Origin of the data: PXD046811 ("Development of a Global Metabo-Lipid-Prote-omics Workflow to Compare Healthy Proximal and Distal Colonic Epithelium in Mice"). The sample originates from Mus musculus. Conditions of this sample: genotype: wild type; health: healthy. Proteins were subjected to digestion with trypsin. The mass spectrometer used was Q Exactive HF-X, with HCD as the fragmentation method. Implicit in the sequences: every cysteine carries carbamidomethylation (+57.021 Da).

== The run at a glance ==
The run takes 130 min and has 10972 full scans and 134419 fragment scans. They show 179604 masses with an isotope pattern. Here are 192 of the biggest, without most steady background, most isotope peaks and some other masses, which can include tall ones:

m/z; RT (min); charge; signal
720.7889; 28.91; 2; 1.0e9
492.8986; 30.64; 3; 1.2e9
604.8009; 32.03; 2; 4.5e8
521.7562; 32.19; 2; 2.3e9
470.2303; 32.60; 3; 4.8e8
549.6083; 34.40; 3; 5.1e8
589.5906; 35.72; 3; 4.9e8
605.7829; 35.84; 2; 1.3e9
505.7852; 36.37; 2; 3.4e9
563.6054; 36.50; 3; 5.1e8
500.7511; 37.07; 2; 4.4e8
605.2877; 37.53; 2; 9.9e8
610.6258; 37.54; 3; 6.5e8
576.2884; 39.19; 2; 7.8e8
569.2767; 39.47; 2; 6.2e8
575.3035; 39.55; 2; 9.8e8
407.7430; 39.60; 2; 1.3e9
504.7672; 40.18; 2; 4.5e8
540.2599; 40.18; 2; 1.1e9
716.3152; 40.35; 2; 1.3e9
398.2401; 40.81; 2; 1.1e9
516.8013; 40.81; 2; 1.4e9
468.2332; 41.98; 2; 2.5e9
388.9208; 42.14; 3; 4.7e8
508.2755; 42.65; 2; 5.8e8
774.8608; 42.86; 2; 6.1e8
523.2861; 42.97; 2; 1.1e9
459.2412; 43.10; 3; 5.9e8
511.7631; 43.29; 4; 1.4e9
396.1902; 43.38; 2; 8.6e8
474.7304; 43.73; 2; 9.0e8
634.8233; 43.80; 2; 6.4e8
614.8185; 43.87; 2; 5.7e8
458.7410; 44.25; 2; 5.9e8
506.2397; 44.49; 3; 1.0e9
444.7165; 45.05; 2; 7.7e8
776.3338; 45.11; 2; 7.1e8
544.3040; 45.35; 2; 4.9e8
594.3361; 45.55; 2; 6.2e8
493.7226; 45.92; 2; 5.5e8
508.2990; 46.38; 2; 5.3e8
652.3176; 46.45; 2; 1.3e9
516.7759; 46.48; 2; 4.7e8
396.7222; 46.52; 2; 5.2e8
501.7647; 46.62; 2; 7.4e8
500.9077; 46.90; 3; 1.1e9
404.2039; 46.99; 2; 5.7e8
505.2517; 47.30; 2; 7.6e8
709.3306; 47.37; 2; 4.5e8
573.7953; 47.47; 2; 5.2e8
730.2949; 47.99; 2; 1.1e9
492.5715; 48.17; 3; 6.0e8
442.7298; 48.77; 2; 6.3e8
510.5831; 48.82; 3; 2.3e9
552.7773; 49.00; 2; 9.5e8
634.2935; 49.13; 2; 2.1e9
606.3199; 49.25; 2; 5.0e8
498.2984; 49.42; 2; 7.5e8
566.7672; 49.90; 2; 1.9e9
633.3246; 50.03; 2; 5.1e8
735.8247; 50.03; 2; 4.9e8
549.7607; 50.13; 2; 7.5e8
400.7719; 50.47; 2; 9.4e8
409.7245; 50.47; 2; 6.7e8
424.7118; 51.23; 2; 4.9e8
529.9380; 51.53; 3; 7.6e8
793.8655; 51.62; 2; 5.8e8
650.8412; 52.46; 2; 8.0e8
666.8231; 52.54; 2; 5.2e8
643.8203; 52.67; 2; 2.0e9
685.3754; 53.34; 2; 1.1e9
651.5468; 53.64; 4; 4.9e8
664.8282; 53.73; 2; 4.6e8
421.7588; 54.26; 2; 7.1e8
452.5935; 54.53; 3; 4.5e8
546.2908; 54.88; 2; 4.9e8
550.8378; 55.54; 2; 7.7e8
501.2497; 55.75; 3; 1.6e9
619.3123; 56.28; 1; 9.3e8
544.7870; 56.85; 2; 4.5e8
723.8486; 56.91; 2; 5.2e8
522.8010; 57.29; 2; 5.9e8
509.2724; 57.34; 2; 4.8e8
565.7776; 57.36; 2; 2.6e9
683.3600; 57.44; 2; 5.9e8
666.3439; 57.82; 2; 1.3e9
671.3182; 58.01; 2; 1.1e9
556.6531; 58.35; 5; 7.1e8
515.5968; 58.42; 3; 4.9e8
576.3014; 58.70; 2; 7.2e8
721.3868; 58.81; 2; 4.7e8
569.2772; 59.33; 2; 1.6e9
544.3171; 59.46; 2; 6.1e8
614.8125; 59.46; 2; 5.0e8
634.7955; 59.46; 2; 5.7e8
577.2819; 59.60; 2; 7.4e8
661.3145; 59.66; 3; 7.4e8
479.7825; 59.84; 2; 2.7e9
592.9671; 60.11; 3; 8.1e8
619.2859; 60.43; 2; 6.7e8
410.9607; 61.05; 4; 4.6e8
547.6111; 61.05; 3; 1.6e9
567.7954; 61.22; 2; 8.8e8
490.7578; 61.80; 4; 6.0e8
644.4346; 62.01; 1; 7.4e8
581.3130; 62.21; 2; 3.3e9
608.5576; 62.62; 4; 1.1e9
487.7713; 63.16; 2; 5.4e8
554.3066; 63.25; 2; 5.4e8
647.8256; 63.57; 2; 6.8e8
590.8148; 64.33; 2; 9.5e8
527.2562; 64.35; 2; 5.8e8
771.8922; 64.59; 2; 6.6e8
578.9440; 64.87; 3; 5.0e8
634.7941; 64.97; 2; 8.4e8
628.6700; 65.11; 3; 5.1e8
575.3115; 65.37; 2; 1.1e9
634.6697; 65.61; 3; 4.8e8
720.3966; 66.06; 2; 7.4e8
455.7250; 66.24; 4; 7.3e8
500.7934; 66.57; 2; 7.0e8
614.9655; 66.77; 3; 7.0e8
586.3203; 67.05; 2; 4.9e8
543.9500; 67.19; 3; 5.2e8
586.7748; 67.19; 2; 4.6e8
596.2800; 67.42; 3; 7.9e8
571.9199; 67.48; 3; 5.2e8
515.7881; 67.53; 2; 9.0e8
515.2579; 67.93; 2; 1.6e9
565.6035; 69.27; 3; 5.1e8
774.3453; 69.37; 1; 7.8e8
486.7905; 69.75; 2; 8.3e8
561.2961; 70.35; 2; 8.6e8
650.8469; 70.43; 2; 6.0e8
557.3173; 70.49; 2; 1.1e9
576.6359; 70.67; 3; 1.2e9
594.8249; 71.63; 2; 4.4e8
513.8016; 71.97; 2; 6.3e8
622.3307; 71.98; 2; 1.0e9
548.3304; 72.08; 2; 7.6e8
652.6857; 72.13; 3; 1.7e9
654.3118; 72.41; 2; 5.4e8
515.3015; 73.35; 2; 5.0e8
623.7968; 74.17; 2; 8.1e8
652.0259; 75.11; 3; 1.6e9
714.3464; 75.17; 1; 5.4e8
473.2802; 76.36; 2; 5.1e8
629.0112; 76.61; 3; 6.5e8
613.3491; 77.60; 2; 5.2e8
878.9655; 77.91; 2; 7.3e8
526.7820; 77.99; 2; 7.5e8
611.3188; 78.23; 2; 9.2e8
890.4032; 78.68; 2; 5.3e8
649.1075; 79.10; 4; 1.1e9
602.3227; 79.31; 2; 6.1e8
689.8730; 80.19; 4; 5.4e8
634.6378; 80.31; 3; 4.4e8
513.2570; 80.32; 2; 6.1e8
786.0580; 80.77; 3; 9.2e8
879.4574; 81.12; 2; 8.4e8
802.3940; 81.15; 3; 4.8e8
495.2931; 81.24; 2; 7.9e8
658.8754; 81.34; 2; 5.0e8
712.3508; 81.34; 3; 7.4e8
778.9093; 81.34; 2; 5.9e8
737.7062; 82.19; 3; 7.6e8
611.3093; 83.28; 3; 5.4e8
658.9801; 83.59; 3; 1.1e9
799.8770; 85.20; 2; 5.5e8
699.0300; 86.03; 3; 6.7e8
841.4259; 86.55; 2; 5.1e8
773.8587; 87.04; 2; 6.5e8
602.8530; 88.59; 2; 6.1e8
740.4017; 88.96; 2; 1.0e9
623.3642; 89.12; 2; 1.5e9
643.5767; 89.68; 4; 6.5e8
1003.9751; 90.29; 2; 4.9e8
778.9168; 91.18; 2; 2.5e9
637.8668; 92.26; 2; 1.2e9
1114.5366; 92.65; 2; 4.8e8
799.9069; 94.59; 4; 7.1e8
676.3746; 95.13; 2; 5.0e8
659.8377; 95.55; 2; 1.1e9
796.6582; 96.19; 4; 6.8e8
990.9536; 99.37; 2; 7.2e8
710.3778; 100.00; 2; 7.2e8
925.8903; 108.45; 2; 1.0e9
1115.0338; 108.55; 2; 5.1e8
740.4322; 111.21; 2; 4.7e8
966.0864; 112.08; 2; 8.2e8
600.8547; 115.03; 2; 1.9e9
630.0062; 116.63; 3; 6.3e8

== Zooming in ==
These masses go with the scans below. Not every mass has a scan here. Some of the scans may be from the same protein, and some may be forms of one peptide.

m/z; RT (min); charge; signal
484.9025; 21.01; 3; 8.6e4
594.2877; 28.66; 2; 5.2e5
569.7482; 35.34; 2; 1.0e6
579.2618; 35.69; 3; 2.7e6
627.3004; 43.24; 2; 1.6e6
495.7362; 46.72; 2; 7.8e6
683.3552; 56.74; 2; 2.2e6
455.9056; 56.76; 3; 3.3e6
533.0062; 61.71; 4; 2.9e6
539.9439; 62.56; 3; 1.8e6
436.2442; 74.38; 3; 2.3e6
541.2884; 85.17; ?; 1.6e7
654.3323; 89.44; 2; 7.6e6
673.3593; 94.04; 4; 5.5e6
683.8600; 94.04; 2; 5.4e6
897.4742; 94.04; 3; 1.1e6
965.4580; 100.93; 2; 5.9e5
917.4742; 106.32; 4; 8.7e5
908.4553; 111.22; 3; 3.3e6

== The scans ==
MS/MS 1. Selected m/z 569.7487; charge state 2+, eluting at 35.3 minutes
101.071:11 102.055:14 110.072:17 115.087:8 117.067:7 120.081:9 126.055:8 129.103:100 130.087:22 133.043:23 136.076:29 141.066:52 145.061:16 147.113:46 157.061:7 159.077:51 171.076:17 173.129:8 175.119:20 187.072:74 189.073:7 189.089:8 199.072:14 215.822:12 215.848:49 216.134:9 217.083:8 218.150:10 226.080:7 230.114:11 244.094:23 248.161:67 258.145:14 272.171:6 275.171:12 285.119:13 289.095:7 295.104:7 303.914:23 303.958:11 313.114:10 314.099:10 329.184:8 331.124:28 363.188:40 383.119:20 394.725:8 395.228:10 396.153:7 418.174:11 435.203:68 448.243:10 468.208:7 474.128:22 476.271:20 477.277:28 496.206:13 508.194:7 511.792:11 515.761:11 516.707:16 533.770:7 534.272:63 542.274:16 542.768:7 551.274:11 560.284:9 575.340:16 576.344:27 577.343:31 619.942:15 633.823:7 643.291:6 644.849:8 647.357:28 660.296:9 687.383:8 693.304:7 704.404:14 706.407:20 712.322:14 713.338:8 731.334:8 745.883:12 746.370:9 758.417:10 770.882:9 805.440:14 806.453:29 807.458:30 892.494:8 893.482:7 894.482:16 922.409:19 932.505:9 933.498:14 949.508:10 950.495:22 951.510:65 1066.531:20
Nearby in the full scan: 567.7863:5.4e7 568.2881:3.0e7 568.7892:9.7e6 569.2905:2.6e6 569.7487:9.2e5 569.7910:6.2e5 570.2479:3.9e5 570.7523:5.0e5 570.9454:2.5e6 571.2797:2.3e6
Identified fragments: y1 (147.113), y2 (275.171), y3 (435.203), y4 (534.272), y5 (647.357), y7 (922.409), b2 (217.083), y1-H2O (129.103), y1-NH3 (130.087), y2-NH3 (258.145), y3-NH3 (418.174), b2-H2O (199.072), b3-H2O (314.099), b4-H2O (474.128), a1 (102.055), a2 (189.089), Q immonium (101.071), C(cam) immonium (133.043)
Proposed sequence: ESDCLVCQK [99%]
Protein: Epidermal growth factor receptor (Egfr, Q01279)

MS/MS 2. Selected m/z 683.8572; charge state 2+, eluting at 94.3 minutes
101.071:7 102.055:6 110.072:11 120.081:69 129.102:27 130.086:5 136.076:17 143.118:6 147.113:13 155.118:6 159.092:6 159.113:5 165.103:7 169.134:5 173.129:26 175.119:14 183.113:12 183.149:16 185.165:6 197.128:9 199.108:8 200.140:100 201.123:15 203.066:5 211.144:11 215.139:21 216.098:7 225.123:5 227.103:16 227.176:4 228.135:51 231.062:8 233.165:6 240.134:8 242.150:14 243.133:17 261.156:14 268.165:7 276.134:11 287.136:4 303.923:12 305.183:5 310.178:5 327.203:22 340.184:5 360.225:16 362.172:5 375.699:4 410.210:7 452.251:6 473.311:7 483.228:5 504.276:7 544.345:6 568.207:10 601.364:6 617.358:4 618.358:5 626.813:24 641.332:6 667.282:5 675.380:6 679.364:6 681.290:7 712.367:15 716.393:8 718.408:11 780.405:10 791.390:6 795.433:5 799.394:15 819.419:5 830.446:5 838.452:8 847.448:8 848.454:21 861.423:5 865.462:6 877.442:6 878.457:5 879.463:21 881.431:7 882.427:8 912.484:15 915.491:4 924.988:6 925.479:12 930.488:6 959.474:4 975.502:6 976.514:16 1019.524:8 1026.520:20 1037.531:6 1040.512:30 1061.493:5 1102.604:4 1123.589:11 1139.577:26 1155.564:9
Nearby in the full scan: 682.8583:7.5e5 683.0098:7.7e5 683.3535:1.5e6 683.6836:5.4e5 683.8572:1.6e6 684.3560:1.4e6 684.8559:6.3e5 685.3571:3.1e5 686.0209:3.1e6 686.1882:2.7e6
Identified fragments: y1 (147.113), y2 (261.156), y3 (360.225), y4 (473.311), y5 (544.345), y6 (675.380), y7 (838.452), y8 (925.479), y9 (1040.512), y10 (1139.577), b2 (228.135), b3 (327.203), y1-H2O (129.102), y1-NH3 (130.086), b3-NH3 (310.178), a2 (200.140), Y immonium (136.076)
Proposed sequence: NLVDSYMAIVNK [99%]
Protein: Dynamin-1 (Dnm1, P39053)

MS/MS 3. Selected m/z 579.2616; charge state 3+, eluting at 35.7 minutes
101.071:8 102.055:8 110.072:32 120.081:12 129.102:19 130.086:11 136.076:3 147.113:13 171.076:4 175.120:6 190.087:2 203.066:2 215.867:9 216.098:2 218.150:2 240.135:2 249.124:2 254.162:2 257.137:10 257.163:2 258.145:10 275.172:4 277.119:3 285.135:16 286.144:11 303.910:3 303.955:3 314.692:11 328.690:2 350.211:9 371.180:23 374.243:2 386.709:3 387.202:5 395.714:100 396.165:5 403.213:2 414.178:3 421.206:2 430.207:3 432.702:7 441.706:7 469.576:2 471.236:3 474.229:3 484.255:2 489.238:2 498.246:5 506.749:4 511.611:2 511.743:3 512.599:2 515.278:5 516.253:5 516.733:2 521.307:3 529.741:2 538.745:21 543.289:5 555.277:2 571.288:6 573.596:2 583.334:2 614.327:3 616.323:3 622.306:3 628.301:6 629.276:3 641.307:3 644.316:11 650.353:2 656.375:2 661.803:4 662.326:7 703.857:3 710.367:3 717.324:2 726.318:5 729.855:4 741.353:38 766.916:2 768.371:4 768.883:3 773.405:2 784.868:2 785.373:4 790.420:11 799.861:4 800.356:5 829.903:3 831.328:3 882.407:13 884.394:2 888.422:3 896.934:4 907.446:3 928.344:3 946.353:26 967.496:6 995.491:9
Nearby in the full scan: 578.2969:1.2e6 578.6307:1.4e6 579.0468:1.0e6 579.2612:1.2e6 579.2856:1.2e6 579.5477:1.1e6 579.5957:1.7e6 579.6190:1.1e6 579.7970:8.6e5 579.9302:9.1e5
Identified fragments: y1 (147.113), y6 (790.420), y6++ (395.714), y11++ (661.803), y12++ (726.318), y13++ (799.861), b2 (285.135), b3 (414.178), b7 (831.328), b8 (946.353), y1-H2O (129.102), y1-NH3 (130.086), y2-H2O (258.145), y6-H2O++ (386.709), y6-NH3++ (387.202), y7-NH3 (888.422), y12-H2O++ (717.324), b3-H2O (396.165), b8-H2O (928.344), a2 (257.137), internal SD (203.066), internal SQ (216.098), internal FE-CO (249.124), internal PR (254.162), internal FE (277.119), internal DPRF (516.253), internal PRFNE (644.316), Q immonium (101.071), E immonium (102.055), H immonium (110.072), F immonium (120.081), y13++ isotope (800.356)
Proposed sequence: HFESQSDDPRFNEK [99%]
Protein: Caspase-7 (Casp7, P97864)

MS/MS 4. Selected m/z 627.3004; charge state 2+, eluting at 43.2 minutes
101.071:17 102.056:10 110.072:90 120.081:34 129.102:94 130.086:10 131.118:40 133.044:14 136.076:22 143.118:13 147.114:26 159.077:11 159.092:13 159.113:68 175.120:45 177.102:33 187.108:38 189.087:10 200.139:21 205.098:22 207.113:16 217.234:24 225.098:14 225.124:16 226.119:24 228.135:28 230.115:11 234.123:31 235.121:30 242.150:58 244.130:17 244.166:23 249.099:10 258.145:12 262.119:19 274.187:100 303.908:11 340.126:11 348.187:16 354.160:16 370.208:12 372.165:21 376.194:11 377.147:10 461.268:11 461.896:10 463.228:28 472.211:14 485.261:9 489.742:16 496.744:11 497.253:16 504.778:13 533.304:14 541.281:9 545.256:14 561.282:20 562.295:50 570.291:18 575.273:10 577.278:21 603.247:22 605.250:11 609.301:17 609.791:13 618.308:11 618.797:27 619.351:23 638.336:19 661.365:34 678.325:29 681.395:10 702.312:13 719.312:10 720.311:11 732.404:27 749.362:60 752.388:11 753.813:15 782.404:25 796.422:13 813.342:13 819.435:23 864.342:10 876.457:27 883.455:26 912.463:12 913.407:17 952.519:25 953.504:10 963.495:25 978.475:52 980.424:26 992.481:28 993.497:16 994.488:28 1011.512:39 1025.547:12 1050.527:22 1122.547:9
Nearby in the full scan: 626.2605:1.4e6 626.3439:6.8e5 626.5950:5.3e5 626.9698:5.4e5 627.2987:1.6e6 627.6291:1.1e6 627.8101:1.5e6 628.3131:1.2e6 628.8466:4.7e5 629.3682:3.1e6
Identified fragments: y1 (175.120), y2 (274.187), y5 (577.278), y6 (678.325), y7 (749.362), y9 (992.481), y9++ (496.744), b2 (262.119), b3 (377.147), b9 (980.424), a2 (234.123), internal ATG (230.115), F immonium (120.081)
Proposed sequence: NFDKATGMDVR [99%]
Protein: Caspase-7 (Casp7, P97864)
Probably mixed in: LQQTYSALNSK, charge 2, m/z 626.83; its peaks: y1 (147.114), b2 (242.150), y3 (348.187), b3 (370.208), y7 (782.404), y8 (883.455), y9 (1011.512)

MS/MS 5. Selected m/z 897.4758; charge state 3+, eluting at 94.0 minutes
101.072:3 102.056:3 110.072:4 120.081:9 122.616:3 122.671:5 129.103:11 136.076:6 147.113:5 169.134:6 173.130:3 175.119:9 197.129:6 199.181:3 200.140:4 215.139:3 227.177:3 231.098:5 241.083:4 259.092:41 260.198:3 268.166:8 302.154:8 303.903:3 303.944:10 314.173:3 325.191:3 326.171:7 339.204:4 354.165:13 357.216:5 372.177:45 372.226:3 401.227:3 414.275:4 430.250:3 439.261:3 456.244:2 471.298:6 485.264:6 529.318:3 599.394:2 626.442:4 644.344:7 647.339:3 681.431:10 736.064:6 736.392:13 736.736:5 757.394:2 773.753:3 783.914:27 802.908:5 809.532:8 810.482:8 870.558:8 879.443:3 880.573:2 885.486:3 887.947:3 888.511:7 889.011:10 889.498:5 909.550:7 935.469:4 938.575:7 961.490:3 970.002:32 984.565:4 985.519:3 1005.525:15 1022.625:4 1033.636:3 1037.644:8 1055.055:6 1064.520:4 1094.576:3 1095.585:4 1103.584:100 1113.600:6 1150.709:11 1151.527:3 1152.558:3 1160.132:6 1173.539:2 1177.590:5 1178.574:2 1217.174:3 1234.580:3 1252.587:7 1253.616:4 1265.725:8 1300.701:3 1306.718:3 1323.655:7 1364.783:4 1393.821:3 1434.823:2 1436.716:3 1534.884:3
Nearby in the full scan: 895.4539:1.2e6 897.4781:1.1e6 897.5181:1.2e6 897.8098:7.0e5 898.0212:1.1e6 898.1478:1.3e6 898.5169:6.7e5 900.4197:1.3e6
Identified fragments: y1 (175.119), y5 (626.442), y7 (870.558), y8 (1033.636), y11 (1306.718), y12 (1434.823), y16++ (970.002), y17++ (1005.525), y18++ (1055.055), y19++ (1103.584), y20++ (1160.132), y20+++ (773.753), b2 (259.092), b3 (372.177), b4 (485.264), y3-NH3++ (200.140), y16-NH3++ (961.490), y19-H2O++ (1094.576), b2-H2O (241.083), b3-H2O (354.165), a1 (102.056), a2 (231.098), internal PV-CO (169.134), internal PV (197.129), internal II-CO (199.181), internal II (227.177), internal PVA (268.166), internal FPLI (471.298), F immonium (120.081), Y immonium (136.076)
Proposed sequence: EEIIPVAPEYDKSGEYPFPLIKR [99%]
Protein: Medium-chain specific acyl-CoA dehydrogenase, mitochondrial (Acadm, P45952)
Probably mixed in: KMGLVDQLVEPLGPGIK, charge 2, m/z 897.52; its peaks: y1 (147.113), y2 (260.198), y4 (414.275), b4 (430.250), b5 (529.318), b6 (644.344), y7 (681.431), b8 (885.486), y10 (1022.625), b10 (1113.600), y13 (1364.783), y15 (1534.884)

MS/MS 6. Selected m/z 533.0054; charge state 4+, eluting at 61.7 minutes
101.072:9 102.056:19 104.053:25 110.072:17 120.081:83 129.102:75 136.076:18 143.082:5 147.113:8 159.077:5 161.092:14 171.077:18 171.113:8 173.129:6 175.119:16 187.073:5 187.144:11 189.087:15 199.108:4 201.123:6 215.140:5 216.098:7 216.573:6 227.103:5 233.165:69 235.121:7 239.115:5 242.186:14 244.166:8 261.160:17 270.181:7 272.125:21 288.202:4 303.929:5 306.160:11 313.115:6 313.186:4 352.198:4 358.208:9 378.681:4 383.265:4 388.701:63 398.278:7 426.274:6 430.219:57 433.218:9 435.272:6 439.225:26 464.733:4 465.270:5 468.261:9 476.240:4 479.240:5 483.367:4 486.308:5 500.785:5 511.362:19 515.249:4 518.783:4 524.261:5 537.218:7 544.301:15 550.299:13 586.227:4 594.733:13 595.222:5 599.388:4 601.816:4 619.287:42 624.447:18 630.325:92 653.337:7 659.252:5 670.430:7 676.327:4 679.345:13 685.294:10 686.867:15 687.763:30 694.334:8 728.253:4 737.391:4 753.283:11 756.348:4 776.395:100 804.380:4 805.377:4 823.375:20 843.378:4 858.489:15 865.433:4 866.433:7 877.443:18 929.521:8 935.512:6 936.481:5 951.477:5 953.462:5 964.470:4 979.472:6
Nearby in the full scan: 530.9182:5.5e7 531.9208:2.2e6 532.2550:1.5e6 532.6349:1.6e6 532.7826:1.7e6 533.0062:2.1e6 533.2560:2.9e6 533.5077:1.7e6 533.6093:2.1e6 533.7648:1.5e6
Identified fragments: y1 (175.119), y2 (306.160), y5 (619.287), y6 (756.348), y6++ (378.681), y7 (843.378), y9++ (537.218), y10++ (594.733), y11++ (659.252), y12++ (687.763), y13++ (753.283), b2 (242.186), b4 (398.278), b5 (511.362), b6 (624.447), b15++ (804.380), y10-NH3++ (586.227), a5 (483.367), E immonium (102.056), M immonium (104.053), H immonium (110.072)
Proposed sequence: LKGVIIMGEDDDSHPSEMR [99%]
Protein: PITH domain-containing protein 1 (Pithd1, Q8BWR2)
Probably mixed in: TSTPEDFIR, charge 2, m/z 533.26; its peaks: b2 (189.087), y2 (288.202), y3 (435.272), y4 (550.299), y5 (679.345), y6 (776.395), y7 (877.443), y8 (964.470)

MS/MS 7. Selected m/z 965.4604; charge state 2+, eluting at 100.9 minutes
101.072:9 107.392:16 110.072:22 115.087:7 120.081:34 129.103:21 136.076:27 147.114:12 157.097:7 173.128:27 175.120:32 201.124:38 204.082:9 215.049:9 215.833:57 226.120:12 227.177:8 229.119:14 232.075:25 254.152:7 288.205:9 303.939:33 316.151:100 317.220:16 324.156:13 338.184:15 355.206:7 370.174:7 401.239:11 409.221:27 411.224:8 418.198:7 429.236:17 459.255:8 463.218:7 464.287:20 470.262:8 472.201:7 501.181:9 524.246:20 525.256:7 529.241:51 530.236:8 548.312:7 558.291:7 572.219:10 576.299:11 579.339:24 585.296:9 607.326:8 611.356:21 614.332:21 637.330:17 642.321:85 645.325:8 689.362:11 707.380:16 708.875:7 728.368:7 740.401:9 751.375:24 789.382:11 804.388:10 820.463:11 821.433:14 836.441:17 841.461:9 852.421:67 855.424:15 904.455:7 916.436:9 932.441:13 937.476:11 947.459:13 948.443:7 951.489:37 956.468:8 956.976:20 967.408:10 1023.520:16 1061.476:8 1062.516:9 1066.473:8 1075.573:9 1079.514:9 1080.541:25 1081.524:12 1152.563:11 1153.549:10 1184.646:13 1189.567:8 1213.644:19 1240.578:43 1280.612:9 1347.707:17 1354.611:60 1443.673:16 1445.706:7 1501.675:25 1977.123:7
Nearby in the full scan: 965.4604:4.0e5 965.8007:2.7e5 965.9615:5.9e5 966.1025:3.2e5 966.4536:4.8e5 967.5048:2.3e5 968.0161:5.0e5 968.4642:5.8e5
Identified fragments: y1 (175.120), y2 (338.184), y3 (409.221), y4 (524.246), y5 (637.330), y6 (751.375), y7 (852.421), y8 (951.489), y9 (1080.541), y10 (1240.578), y11 (1354.611), y12 (1501.675), b2 (201.124), b3 (316.151), b4 (429.236), b5 (576.299), y9-H2O (1062.516), b4-H2O (411.224), b5-H2O (558.291), b9-NH3 (1061.476), a2 (173.128), a4 (401.239), a5 (548.312), internal LN(deam)AY (463.218), F immonium (120.081), Y immonium (136.076)
Proposed sequence: SLDLFNCEVTNLN(deam)AYR [99%]
Protein: Acidic leucine-rich nuclear phosphoprotein 32 family member A (Anp32a, O35381)

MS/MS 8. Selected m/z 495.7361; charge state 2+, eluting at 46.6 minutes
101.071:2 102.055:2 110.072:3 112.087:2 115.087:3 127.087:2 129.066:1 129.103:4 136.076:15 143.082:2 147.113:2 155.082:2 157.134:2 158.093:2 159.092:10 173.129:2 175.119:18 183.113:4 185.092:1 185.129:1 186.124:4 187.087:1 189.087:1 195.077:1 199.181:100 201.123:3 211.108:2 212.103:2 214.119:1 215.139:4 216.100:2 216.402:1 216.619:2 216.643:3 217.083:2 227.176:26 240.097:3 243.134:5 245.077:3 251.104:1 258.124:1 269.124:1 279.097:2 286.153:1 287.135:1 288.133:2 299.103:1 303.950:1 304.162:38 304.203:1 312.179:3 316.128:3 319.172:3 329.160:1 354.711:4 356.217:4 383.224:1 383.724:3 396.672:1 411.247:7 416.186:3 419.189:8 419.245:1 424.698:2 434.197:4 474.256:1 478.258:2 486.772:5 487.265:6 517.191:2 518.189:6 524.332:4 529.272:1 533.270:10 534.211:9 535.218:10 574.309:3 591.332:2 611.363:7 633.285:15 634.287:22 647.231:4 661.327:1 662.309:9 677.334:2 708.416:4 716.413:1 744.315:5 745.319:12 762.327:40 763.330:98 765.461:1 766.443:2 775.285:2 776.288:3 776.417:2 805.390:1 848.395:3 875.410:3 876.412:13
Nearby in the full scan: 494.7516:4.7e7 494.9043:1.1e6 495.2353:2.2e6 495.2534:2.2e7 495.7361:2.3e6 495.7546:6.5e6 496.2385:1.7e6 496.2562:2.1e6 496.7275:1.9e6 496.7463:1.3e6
Identified fragments: y1 (175.119), y3 (319.172), y4 (434.197), y5 (533.270), y6 (662.309), y7 (848.395), y7++ (424.698), b2 (143.082), b3 (329.160), y1-NH3 (158.093), y4-H2O (416.186), a2 (115.087), E immonium (102.055), R-NH3 immonium (112.087), W immonium (159.092)
Proposed sequence: AAWEVDSGR [90%]
Protein: Medium-chain specific acyl-CoA dehydrogenase, mitochondrial (Acadm, P45952)

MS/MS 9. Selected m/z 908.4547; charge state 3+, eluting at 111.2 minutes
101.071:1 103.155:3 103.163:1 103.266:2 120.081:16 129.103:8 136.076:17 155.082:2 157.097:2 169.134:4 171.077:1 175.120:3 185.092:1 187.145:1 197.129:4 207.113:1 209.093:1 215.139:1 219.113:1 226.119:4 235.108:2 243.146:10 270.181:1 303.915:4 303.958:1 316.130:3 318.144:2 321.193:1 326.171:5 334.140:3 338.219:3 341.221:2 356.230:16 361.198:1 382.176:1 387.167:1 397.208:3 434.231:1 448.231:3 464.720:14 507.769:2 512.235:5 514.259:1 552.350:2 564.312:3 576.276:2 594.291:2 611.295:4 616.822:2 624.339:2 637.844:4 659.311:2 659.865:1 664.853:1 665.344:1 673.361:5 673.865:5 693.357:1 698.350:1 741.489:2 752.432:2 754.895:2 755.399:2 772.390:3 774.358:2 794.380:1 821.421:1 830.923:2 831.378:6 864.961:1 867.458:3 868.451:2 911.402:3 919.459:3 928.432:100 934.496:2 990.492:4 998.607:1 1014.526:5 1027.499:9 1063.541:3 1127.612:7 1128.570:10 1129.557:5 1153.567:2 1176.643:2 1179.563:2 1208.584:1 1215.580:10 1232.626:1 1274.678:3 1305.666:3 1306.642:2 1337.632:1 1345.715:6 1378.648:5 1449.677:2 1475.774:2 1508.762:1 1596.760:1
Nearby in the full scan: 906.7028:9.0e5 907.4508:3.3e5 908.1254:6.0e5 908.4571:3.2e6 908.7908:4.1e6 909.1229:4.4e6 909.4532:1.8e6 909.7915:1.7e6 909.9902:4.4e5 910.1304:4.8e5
Identified fragments: y1 (175.120), y2 (361.198), y3 (448.231), y4 (611.295), y5 (774.358), y6 (831.378), y7 (928.432), y7++ (464.720), y8 (1027.499), y8++ (514.259), y10 (1215.580), y11 (1378.648), y12 (1449.677), y13 (1596.760), b2 (243.146), b3 (356.230), b5 (552.350), b7 (752.432), b8 (867.458), b8++ (434.231), b9 (1014.526), b9++ (507.769), b10 (1127.612), b10++ (564.312), b11 (1274.678), b11++ (637.844), b12 (1345.715), b12++ (673.361), b13++ (754.895), y7-NH3 (911.402), b2-NH3 (226.119), b3-H2O (338.219), b12-NH3++ (664.853), b20-H2O++ (1129.557), internal PG (155.082), internal PV-CO (169.134), internal PV (197.129), internal AY-CO (207.113), internal FA (219.113), internal AY (235.108), internal PGY (318.144), internal PVE (326.171), internal ADF (334.140), internal FAY (382.176), internal PVEA (397.208), internal PVEAD (512.235), F immonium (120.081), Y immonium (136.076), b12++ isotope (673.865), b13++ isotope (755.399)
Proposed sequence: NKIPVEADFLFAYSTVPGYYSWR [99%]
Protein: Caspase-7 (Casp7, P97864)

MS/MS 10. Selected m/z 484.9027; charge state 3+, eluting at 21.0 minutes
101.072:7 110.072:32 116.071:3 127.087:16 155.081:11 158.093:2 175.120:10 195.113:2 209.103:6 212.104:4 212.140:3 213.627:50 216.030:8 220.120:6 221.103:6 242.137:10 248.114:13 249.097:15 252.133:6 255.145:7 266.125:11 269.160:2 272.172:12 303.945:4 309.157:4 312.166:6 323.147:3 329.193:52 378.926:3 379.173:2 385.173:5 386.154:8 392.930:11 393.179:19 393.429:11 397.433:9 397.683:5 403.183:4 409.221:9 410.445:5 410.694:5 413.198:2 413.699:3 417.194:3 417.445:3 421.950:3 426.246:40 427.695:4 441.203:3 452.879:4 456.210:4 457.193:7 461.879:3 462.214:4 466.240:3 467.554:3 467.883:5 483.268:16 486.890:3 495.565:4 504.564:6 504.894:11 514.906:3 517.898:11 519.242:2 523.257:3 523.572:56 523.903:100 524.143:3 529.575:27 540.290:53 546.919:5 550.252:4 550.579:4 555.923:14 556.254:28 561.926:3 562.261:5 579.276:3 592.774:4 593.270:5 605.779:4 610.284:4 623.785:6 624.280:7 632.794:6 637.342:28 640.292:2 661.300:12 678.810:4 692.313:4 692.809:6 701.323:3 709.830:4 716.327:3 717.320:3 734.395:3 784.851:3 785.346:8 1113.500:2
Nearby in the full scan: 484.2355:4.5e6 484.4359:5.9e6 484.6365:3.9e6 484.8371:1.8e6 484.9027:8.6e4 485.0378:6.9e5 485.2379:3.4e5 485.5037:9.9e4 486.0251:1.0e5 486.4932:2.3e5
Identified fragments: y8++ (456.210), y10++ (556.254), y11++ (605.779), b8++ (417.194)
Proposed sequence: KNVEAM(ox)SGMEGRK [35%]; alternatively KNVEAMSGM(ox)EGRK [10%]
Protein: Troponin I, slow skeletal muscle (Tnni1, Q9WUZ5), if the peptide is right

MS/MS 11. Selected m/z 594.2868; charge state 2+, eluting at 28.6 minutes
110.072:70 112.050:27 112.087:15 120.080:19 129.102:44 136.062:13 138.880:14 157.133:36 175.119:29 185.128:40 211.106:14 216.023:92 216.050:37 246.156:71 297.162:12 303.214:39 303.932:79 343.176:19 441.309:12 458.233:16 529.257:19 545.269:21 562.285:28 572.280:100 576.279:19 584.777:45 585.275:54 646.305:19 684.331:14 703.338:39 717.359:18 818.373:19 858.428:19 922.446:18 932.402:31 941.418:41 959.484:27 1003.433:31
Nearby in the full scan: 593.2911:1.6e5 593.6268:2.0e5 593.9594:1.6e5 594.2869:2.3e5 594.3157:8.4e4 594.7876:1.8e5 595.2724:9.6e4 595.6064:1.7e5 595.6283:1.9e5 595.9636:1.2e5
Identified fragments: y1 (175.119), y4 (458.233), y5 (545.269), y6 (646.305), y7 (703.338), y8 (818.373), y9 (932.402), y10 (1003.433), b2 (185.128), y3-H2O (343.176), a2 (157.133), precursor-H2O++ (585.275), R-NH3 immonium (112.087)
Proposed sequence: ALANDGTSPGER [99%]
Protein: SH2B adapter protein 1 (Sh2b1, Q91ZM2)

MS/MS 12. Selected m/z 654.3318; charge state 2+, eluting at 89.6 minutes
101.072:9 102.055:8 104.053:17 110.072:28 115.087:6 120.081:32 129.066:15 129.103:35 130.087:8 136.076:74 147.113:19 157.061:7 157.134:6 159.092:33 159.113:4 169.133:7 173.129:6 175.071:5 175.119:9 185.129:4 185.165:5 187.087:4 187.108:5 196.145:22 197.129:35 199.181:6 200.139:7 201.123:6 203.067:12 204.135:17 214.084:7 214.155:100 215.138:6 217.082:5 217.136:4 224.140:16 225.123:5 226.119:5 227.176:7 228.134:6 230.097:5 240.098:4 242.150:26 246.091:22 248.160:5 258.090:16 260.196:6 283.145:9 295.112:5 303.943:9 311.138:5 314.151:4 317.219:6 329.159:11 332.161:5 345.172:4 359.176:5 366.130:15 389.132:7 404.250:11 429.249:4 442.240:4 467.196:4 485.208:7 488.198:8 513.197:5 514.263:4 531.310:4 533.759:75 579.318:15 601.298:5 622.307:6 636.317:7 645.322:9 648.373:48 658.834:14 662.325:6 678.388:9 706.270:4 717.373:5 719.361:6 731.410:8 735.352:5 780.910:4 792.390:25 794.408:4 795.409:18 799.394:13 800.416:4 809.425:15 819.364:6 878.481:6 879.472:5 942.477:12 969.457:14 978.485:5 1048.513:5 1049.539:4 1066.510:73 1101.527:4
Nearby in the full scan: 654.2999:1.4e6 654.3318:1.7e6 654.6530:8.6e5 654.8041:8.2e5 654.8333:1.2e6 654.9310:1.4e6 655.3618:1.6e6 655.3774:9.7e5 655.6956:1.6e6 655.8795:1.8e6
Identified fragments: y1 (147.113), y2 (248.160), y5 (579.318), y6 (678.388), y7 (809.425), y8 (969.457), y9 (1066.510), y9++ (533.759), b2 (242.150), y1-H2O (129.103), y1-NH3 (130.087), b2-H2O (224.140), b2-NH3 (225.123), a1 (101.072), a2 (214.155), precursor-H2O++ (645.322), internal SML (332.161), internal PCM (389.132), internal PCMV (488.198), internal PCMVSM (706.270), M immonium (104.053)
Proposed sequence: QIPCMVSMLTK [99%]
Protein: Caspase-7 (Casp7, P97864)

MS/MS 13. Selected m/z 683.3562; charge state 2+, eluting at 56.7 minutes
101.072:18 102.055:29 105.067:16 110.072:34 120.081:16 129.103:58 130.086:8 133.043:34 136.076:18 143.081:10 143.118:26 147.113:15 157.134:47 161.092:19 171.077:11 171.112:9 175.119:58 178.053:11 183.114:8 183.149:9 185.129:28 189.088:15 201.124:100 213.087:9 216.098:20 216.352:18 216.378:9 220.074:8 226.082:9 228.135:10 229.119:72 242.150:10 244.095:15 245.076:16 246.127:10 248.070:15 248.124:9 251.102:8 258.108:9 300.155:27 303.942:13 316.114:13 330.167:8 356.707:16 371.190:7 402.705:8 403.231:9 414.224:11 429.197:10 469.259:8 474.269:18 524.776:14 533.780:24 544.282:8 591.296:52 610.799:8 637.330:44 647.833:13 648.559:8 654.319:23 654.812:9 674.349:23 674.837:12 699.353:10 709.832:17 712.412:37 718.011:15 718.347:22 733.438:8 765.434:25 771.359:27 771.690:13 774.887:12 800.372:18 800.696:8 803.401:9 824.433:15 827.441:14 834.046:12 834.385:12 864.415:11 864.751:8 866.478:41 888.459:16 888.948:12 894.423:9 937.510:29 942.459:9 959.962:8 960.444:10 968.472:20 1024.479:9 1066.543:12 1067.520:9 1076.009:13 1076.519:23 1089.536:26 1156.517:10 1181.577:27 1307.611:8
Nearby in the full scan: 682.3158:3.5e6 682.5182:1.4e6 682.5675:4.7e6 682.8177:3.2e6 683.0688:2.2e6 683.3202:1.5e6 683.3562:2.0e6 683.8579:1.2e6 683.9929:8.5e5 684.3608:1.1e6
Identified fragments: y1 (175.119), y3 (403.231), y4 (474.269), y5 (637.330), y6 (765.434), y7 (866.478), y8 (937.510), y8++ (469.259), y9 (1066.543), y9++ (533.780), y10 (1181.577), y10++ (591.296), y11++ (647.833), b2 (185.129), b3 (300.155), b4 (429.197), y9-H2O++ (524.776), a2 (157.134), precursor-H2O++ (674.349), precursor-NH3++ (674.837), internal DEA (316.114), E immonium (102.055), Y immonium (136.076)
Proposed sequence: ALDEATKYALDR [99%]
Protein: Medium-chain specific acyl-CoA dehydrogenase, mitochondrial (Acadm, P45952)
Probably mixed in: VETSCSQCGAHLGHIFDDGPRPTGK, charge 4, m/z 682.32; its peaks: y1 (147.113), b2 (229.119), b3 (330.167), y7 (712.412), y8 (827.441), y9 (942.459), y10 (1089.536)

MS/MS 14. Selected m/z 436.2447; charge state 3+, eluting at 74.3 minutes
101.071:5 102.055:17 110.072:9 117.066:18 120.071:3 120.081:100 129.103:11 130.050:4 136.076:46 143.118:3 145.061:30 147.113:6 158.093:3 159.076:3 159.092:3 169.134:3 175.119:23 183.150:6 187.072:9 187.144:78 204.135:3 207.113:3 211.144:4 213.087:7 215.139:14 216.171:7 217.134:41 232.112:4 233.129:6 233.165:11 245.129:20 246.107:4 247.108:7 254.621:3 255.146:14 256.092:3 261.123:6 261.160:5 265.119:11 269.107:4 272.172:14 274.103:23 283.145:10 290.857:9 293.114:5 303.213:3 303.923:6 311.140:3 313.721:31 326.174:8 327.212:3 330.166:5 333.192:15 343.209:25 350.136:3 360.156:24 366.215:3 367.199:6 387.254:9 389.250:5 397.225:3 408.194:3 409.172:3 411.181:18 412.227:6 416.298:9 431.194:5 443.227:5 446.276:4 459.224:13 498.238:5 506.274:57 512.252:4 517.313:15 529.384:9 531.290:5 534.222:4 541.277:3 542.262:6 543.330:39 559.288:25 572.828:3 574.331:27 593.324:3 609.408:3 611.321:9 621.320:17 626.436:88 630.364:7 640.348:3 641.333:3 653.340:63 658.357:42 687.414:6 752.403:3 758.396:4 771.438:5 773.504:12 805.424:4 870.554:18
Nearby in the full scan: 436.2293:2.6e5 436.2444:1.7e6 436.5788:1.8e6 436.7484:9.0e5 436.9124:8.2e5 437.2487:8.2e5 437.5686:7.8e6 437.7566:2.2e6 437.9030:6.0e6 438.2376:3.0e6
Compared with scan 5, this peptide measures about 1383.69 Da lighter. Recurring here: scan 5's y1, y5 and y7.
Identified fragments: y1 (175.119), y2 (303.213), y3 (416.298), y4 (529.384), y5 (626.436), y5++ (313.721), y6 (773.504), y6++ (387.254), y7 (870.554), y8++ (517.313), b2 (145.061), b3 (274.103), b5 (534.222), y1-NH3 (158.093), y5-NH3 (609.408), y9-H2O++ (572.828), b3-H2O (256.092), a2 (117.066), a3 (246.107), internal GEY (350.136), internal YPF (408.194), E immonium (102.055), F immonium (120.081), Y immonium (136.076)
Proposed sequence: SGEYPFPLIKR [99%]
Protein: Medium-chain specific acyl-CoA dehydrogenase, mitochondrial (Acadm, P45952)
Probably mixed in: TLDPLWK, charge 2, m/z 436.75; its peaks: y1 (147.113), b2 (215.139), b3 (330.166), y2 (333.192), y3 (446.276), y4 (543.330), y5 (658.357), y6 (771.438)

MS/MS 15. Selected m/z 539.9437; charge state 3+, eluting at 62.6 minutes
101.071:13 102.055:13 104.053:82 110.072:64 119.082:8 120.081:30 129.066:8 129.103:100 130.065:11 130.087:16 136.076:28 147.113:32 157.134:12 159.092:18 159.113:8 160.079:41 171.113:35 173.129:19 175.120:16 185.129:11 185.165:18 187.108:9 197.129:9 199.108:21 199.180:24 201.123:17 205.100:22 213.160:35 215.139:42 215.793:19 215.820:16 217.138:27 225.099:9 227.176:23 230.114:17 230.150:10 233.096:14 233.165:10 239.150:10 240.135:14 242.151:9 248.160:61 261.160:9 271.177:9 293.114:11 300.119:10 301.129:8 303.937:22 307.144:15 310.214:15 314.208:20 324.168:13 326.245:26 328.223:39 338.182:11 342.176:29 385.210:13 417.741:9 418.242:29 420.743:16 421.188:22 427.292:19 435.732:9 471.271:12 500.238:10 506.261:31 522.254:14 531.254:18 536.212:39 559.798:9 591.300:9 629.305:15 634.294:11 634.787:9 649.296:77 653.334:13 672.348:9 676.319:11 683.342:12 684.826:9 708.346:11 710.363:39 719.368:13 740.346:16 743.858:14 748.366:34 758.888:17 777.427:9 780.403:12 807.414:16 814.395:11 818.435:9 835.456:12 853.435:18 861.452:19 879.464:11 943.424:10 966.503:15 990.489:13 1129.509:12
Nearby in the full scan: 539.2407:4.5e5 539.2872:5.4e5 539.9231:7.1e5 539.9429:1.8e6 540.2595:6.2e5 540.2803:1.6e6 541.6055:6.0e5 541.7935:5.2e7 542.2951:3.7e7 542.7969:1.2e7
Identified fragments: y1 (147.113), y2 (307.144), y3 (421.188), y4 (536.212), y5 (649.296), y6 (748.366), y7 (861.452), y8 (990.489), y9++ (559.798), y12++ (710.363), y13++ (758.888), y13+++ (506.261), b2 (199.108), b5 (500.238), b8++ (435.732), y1-H2O (129.103), y1-NH3 (130.087), b7-NH3 (740.346), b8-NH3 (853.435), a2 (171.113), internal PSD (300.119), internal LVL (326.245), E immonium (102.055)
Proposed sequence: TPSDVKELVLDNCK [99%]
Protein: Acidic leucine-rich nuclear phosphoprotein 32 family member A (Anp32a, O35381)

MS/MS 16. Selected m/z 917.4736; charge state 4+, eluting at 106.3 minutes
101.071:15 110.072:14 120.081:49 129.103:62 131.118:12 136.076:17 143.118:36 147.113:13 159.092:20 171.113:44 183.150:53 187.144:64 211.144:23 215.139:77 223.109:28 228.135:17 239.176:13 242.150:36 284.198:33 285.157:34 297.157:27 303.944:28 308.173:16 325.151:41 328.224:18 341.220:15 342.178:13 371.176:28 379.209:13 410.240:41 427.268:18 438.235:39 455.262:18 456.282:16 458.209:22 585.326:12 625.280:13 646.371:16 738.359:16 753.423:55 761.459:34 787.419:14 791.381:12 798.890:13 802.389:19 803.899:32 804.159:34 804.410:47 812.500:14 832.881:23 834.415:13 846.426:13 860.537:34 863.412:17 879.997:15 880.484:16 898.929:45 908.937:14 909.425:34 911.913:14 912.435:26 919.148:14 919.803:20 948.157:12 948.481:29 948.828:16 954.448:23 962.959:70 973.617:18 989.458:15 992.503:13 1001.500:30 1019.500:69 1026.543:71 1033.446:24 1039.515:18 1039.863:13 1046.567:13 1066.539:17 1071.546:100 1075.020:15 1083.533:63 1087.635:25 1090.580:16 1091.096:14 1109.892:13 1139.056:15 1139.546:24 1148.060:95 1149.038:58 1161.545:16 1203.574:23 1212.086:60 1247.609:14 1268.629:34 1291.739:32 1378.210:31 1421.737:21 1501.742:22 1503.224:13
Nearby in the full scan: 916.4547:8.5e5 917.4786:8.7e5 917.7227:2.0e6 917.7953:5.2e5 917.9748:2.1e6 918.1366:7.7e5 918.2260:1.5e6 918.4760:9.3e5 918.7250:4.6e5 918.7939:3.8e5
Identified fragments: y1 (147.113), y7 (761.459), y8 (860.537), y9 (973.617), y10 (1087.635), y12 (1291.739), y12++ (646.371), y14++ (753.423), y20++ (1026.543), y21++ (1090.580), y25++ (1378.210), y25+++ (919.148), y26++ (1421.737), y26+++ (948.157), y27++ (1501.742), y27+++ (1001.500), y29+++ (1071.546), b2 (171.113), b3 (284.198), b4 (341.220), b5 (455.262), b21++ (1139.056), y1-H2O (129.103), b5-NH3 (438.235), b10-NH3 (992.503), a2 (143.118), a5 (427.268), internal LGN (285.157), internal PIC (371.176), internal PICS (458.209), F immonium (120.081), Y immonium (136.076), W immonium (159.092)
Proposed sequence: GLLGNPICSPEYWKPSTFGGDVGFNLVNTASLKK [99%]
Protein: Prostaglandin G/H synthase 1 (Ptgs1, P22437)

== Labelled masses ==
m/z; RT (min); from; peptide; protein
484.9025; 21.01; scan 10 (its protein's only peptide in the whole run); KNVEAM(ox)SGMEGRK (only a guess); Tnni1, if the peptide is right (rests on one peptide)
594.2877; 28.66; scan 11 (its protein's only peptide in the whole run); ALANDGTSPGER; Sh2b1 (rests on one peptide)
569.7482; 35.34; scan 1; ESDCLVCQK; Egfr
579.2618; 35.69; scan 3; HFESQSDDPRFNEK; Casp7
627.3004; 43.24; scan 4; NFDKATGMDVR; Casp7
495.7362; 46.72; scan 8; AAWEVDSGR; Acadm
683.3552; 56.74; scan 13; ALDEATKYALDR; Acadm
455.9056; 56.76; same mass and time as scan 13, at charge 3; ALDEATKYALDR; Acadm
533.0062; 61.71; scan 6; LKGVIIMGEDDDSHPSEMR; Pithd1
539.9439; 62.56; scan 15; TPSDVKELVLDNCK; Anp32a
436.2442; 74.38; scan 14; SGEYPFPLIKR; Acadm
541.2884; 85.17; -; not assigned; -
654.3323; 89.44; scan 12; QIPCMVSMLTK; Casp7
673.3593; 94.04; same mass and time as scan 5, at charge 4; EEIIPVAPEYDKSGEYPFPLIKR; Acadm
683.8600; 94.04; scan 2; NLVDSYMAIVNK; Dnm1
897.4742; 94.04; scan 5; EEIIPVAPEYDKSGEYPFPLIKR; Acadm
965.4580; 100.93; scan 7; SLDLFNCEVTNLN(deam)AYR; Anp32a
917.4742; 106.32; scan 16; GLLGNPICSPEYWKPSTFGGDVGFNLVNTASLKK; Ptgs1
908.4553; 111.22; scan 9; NKIPVEADFLFAYSTVPGYYSWR; Casp7

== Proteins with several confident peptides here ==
- Scans 3, 4, 9 and 12: 4 peptides of Caspase-7 (Casp7, P97864). These scans cover residues 77-87, 211-233, 272-285 and 287-297 of its 303 residues.
- Scans 5, 8, 13 and 14: 4 peptides of Medium-chain specific acyl-CoA dehydrogenase, mitochondrial (Acadm, P45952). These scans cover residues 58-80, 295-306 and 340-348 of its 421 residues.
- Scans 7 and 15: 2 peptides of Acidic leucine-rich nuclear phosphoprotein 32 family member A (Anp32a, O35381). These scans cover residues 15-28 and 117-132 of its 247 residues.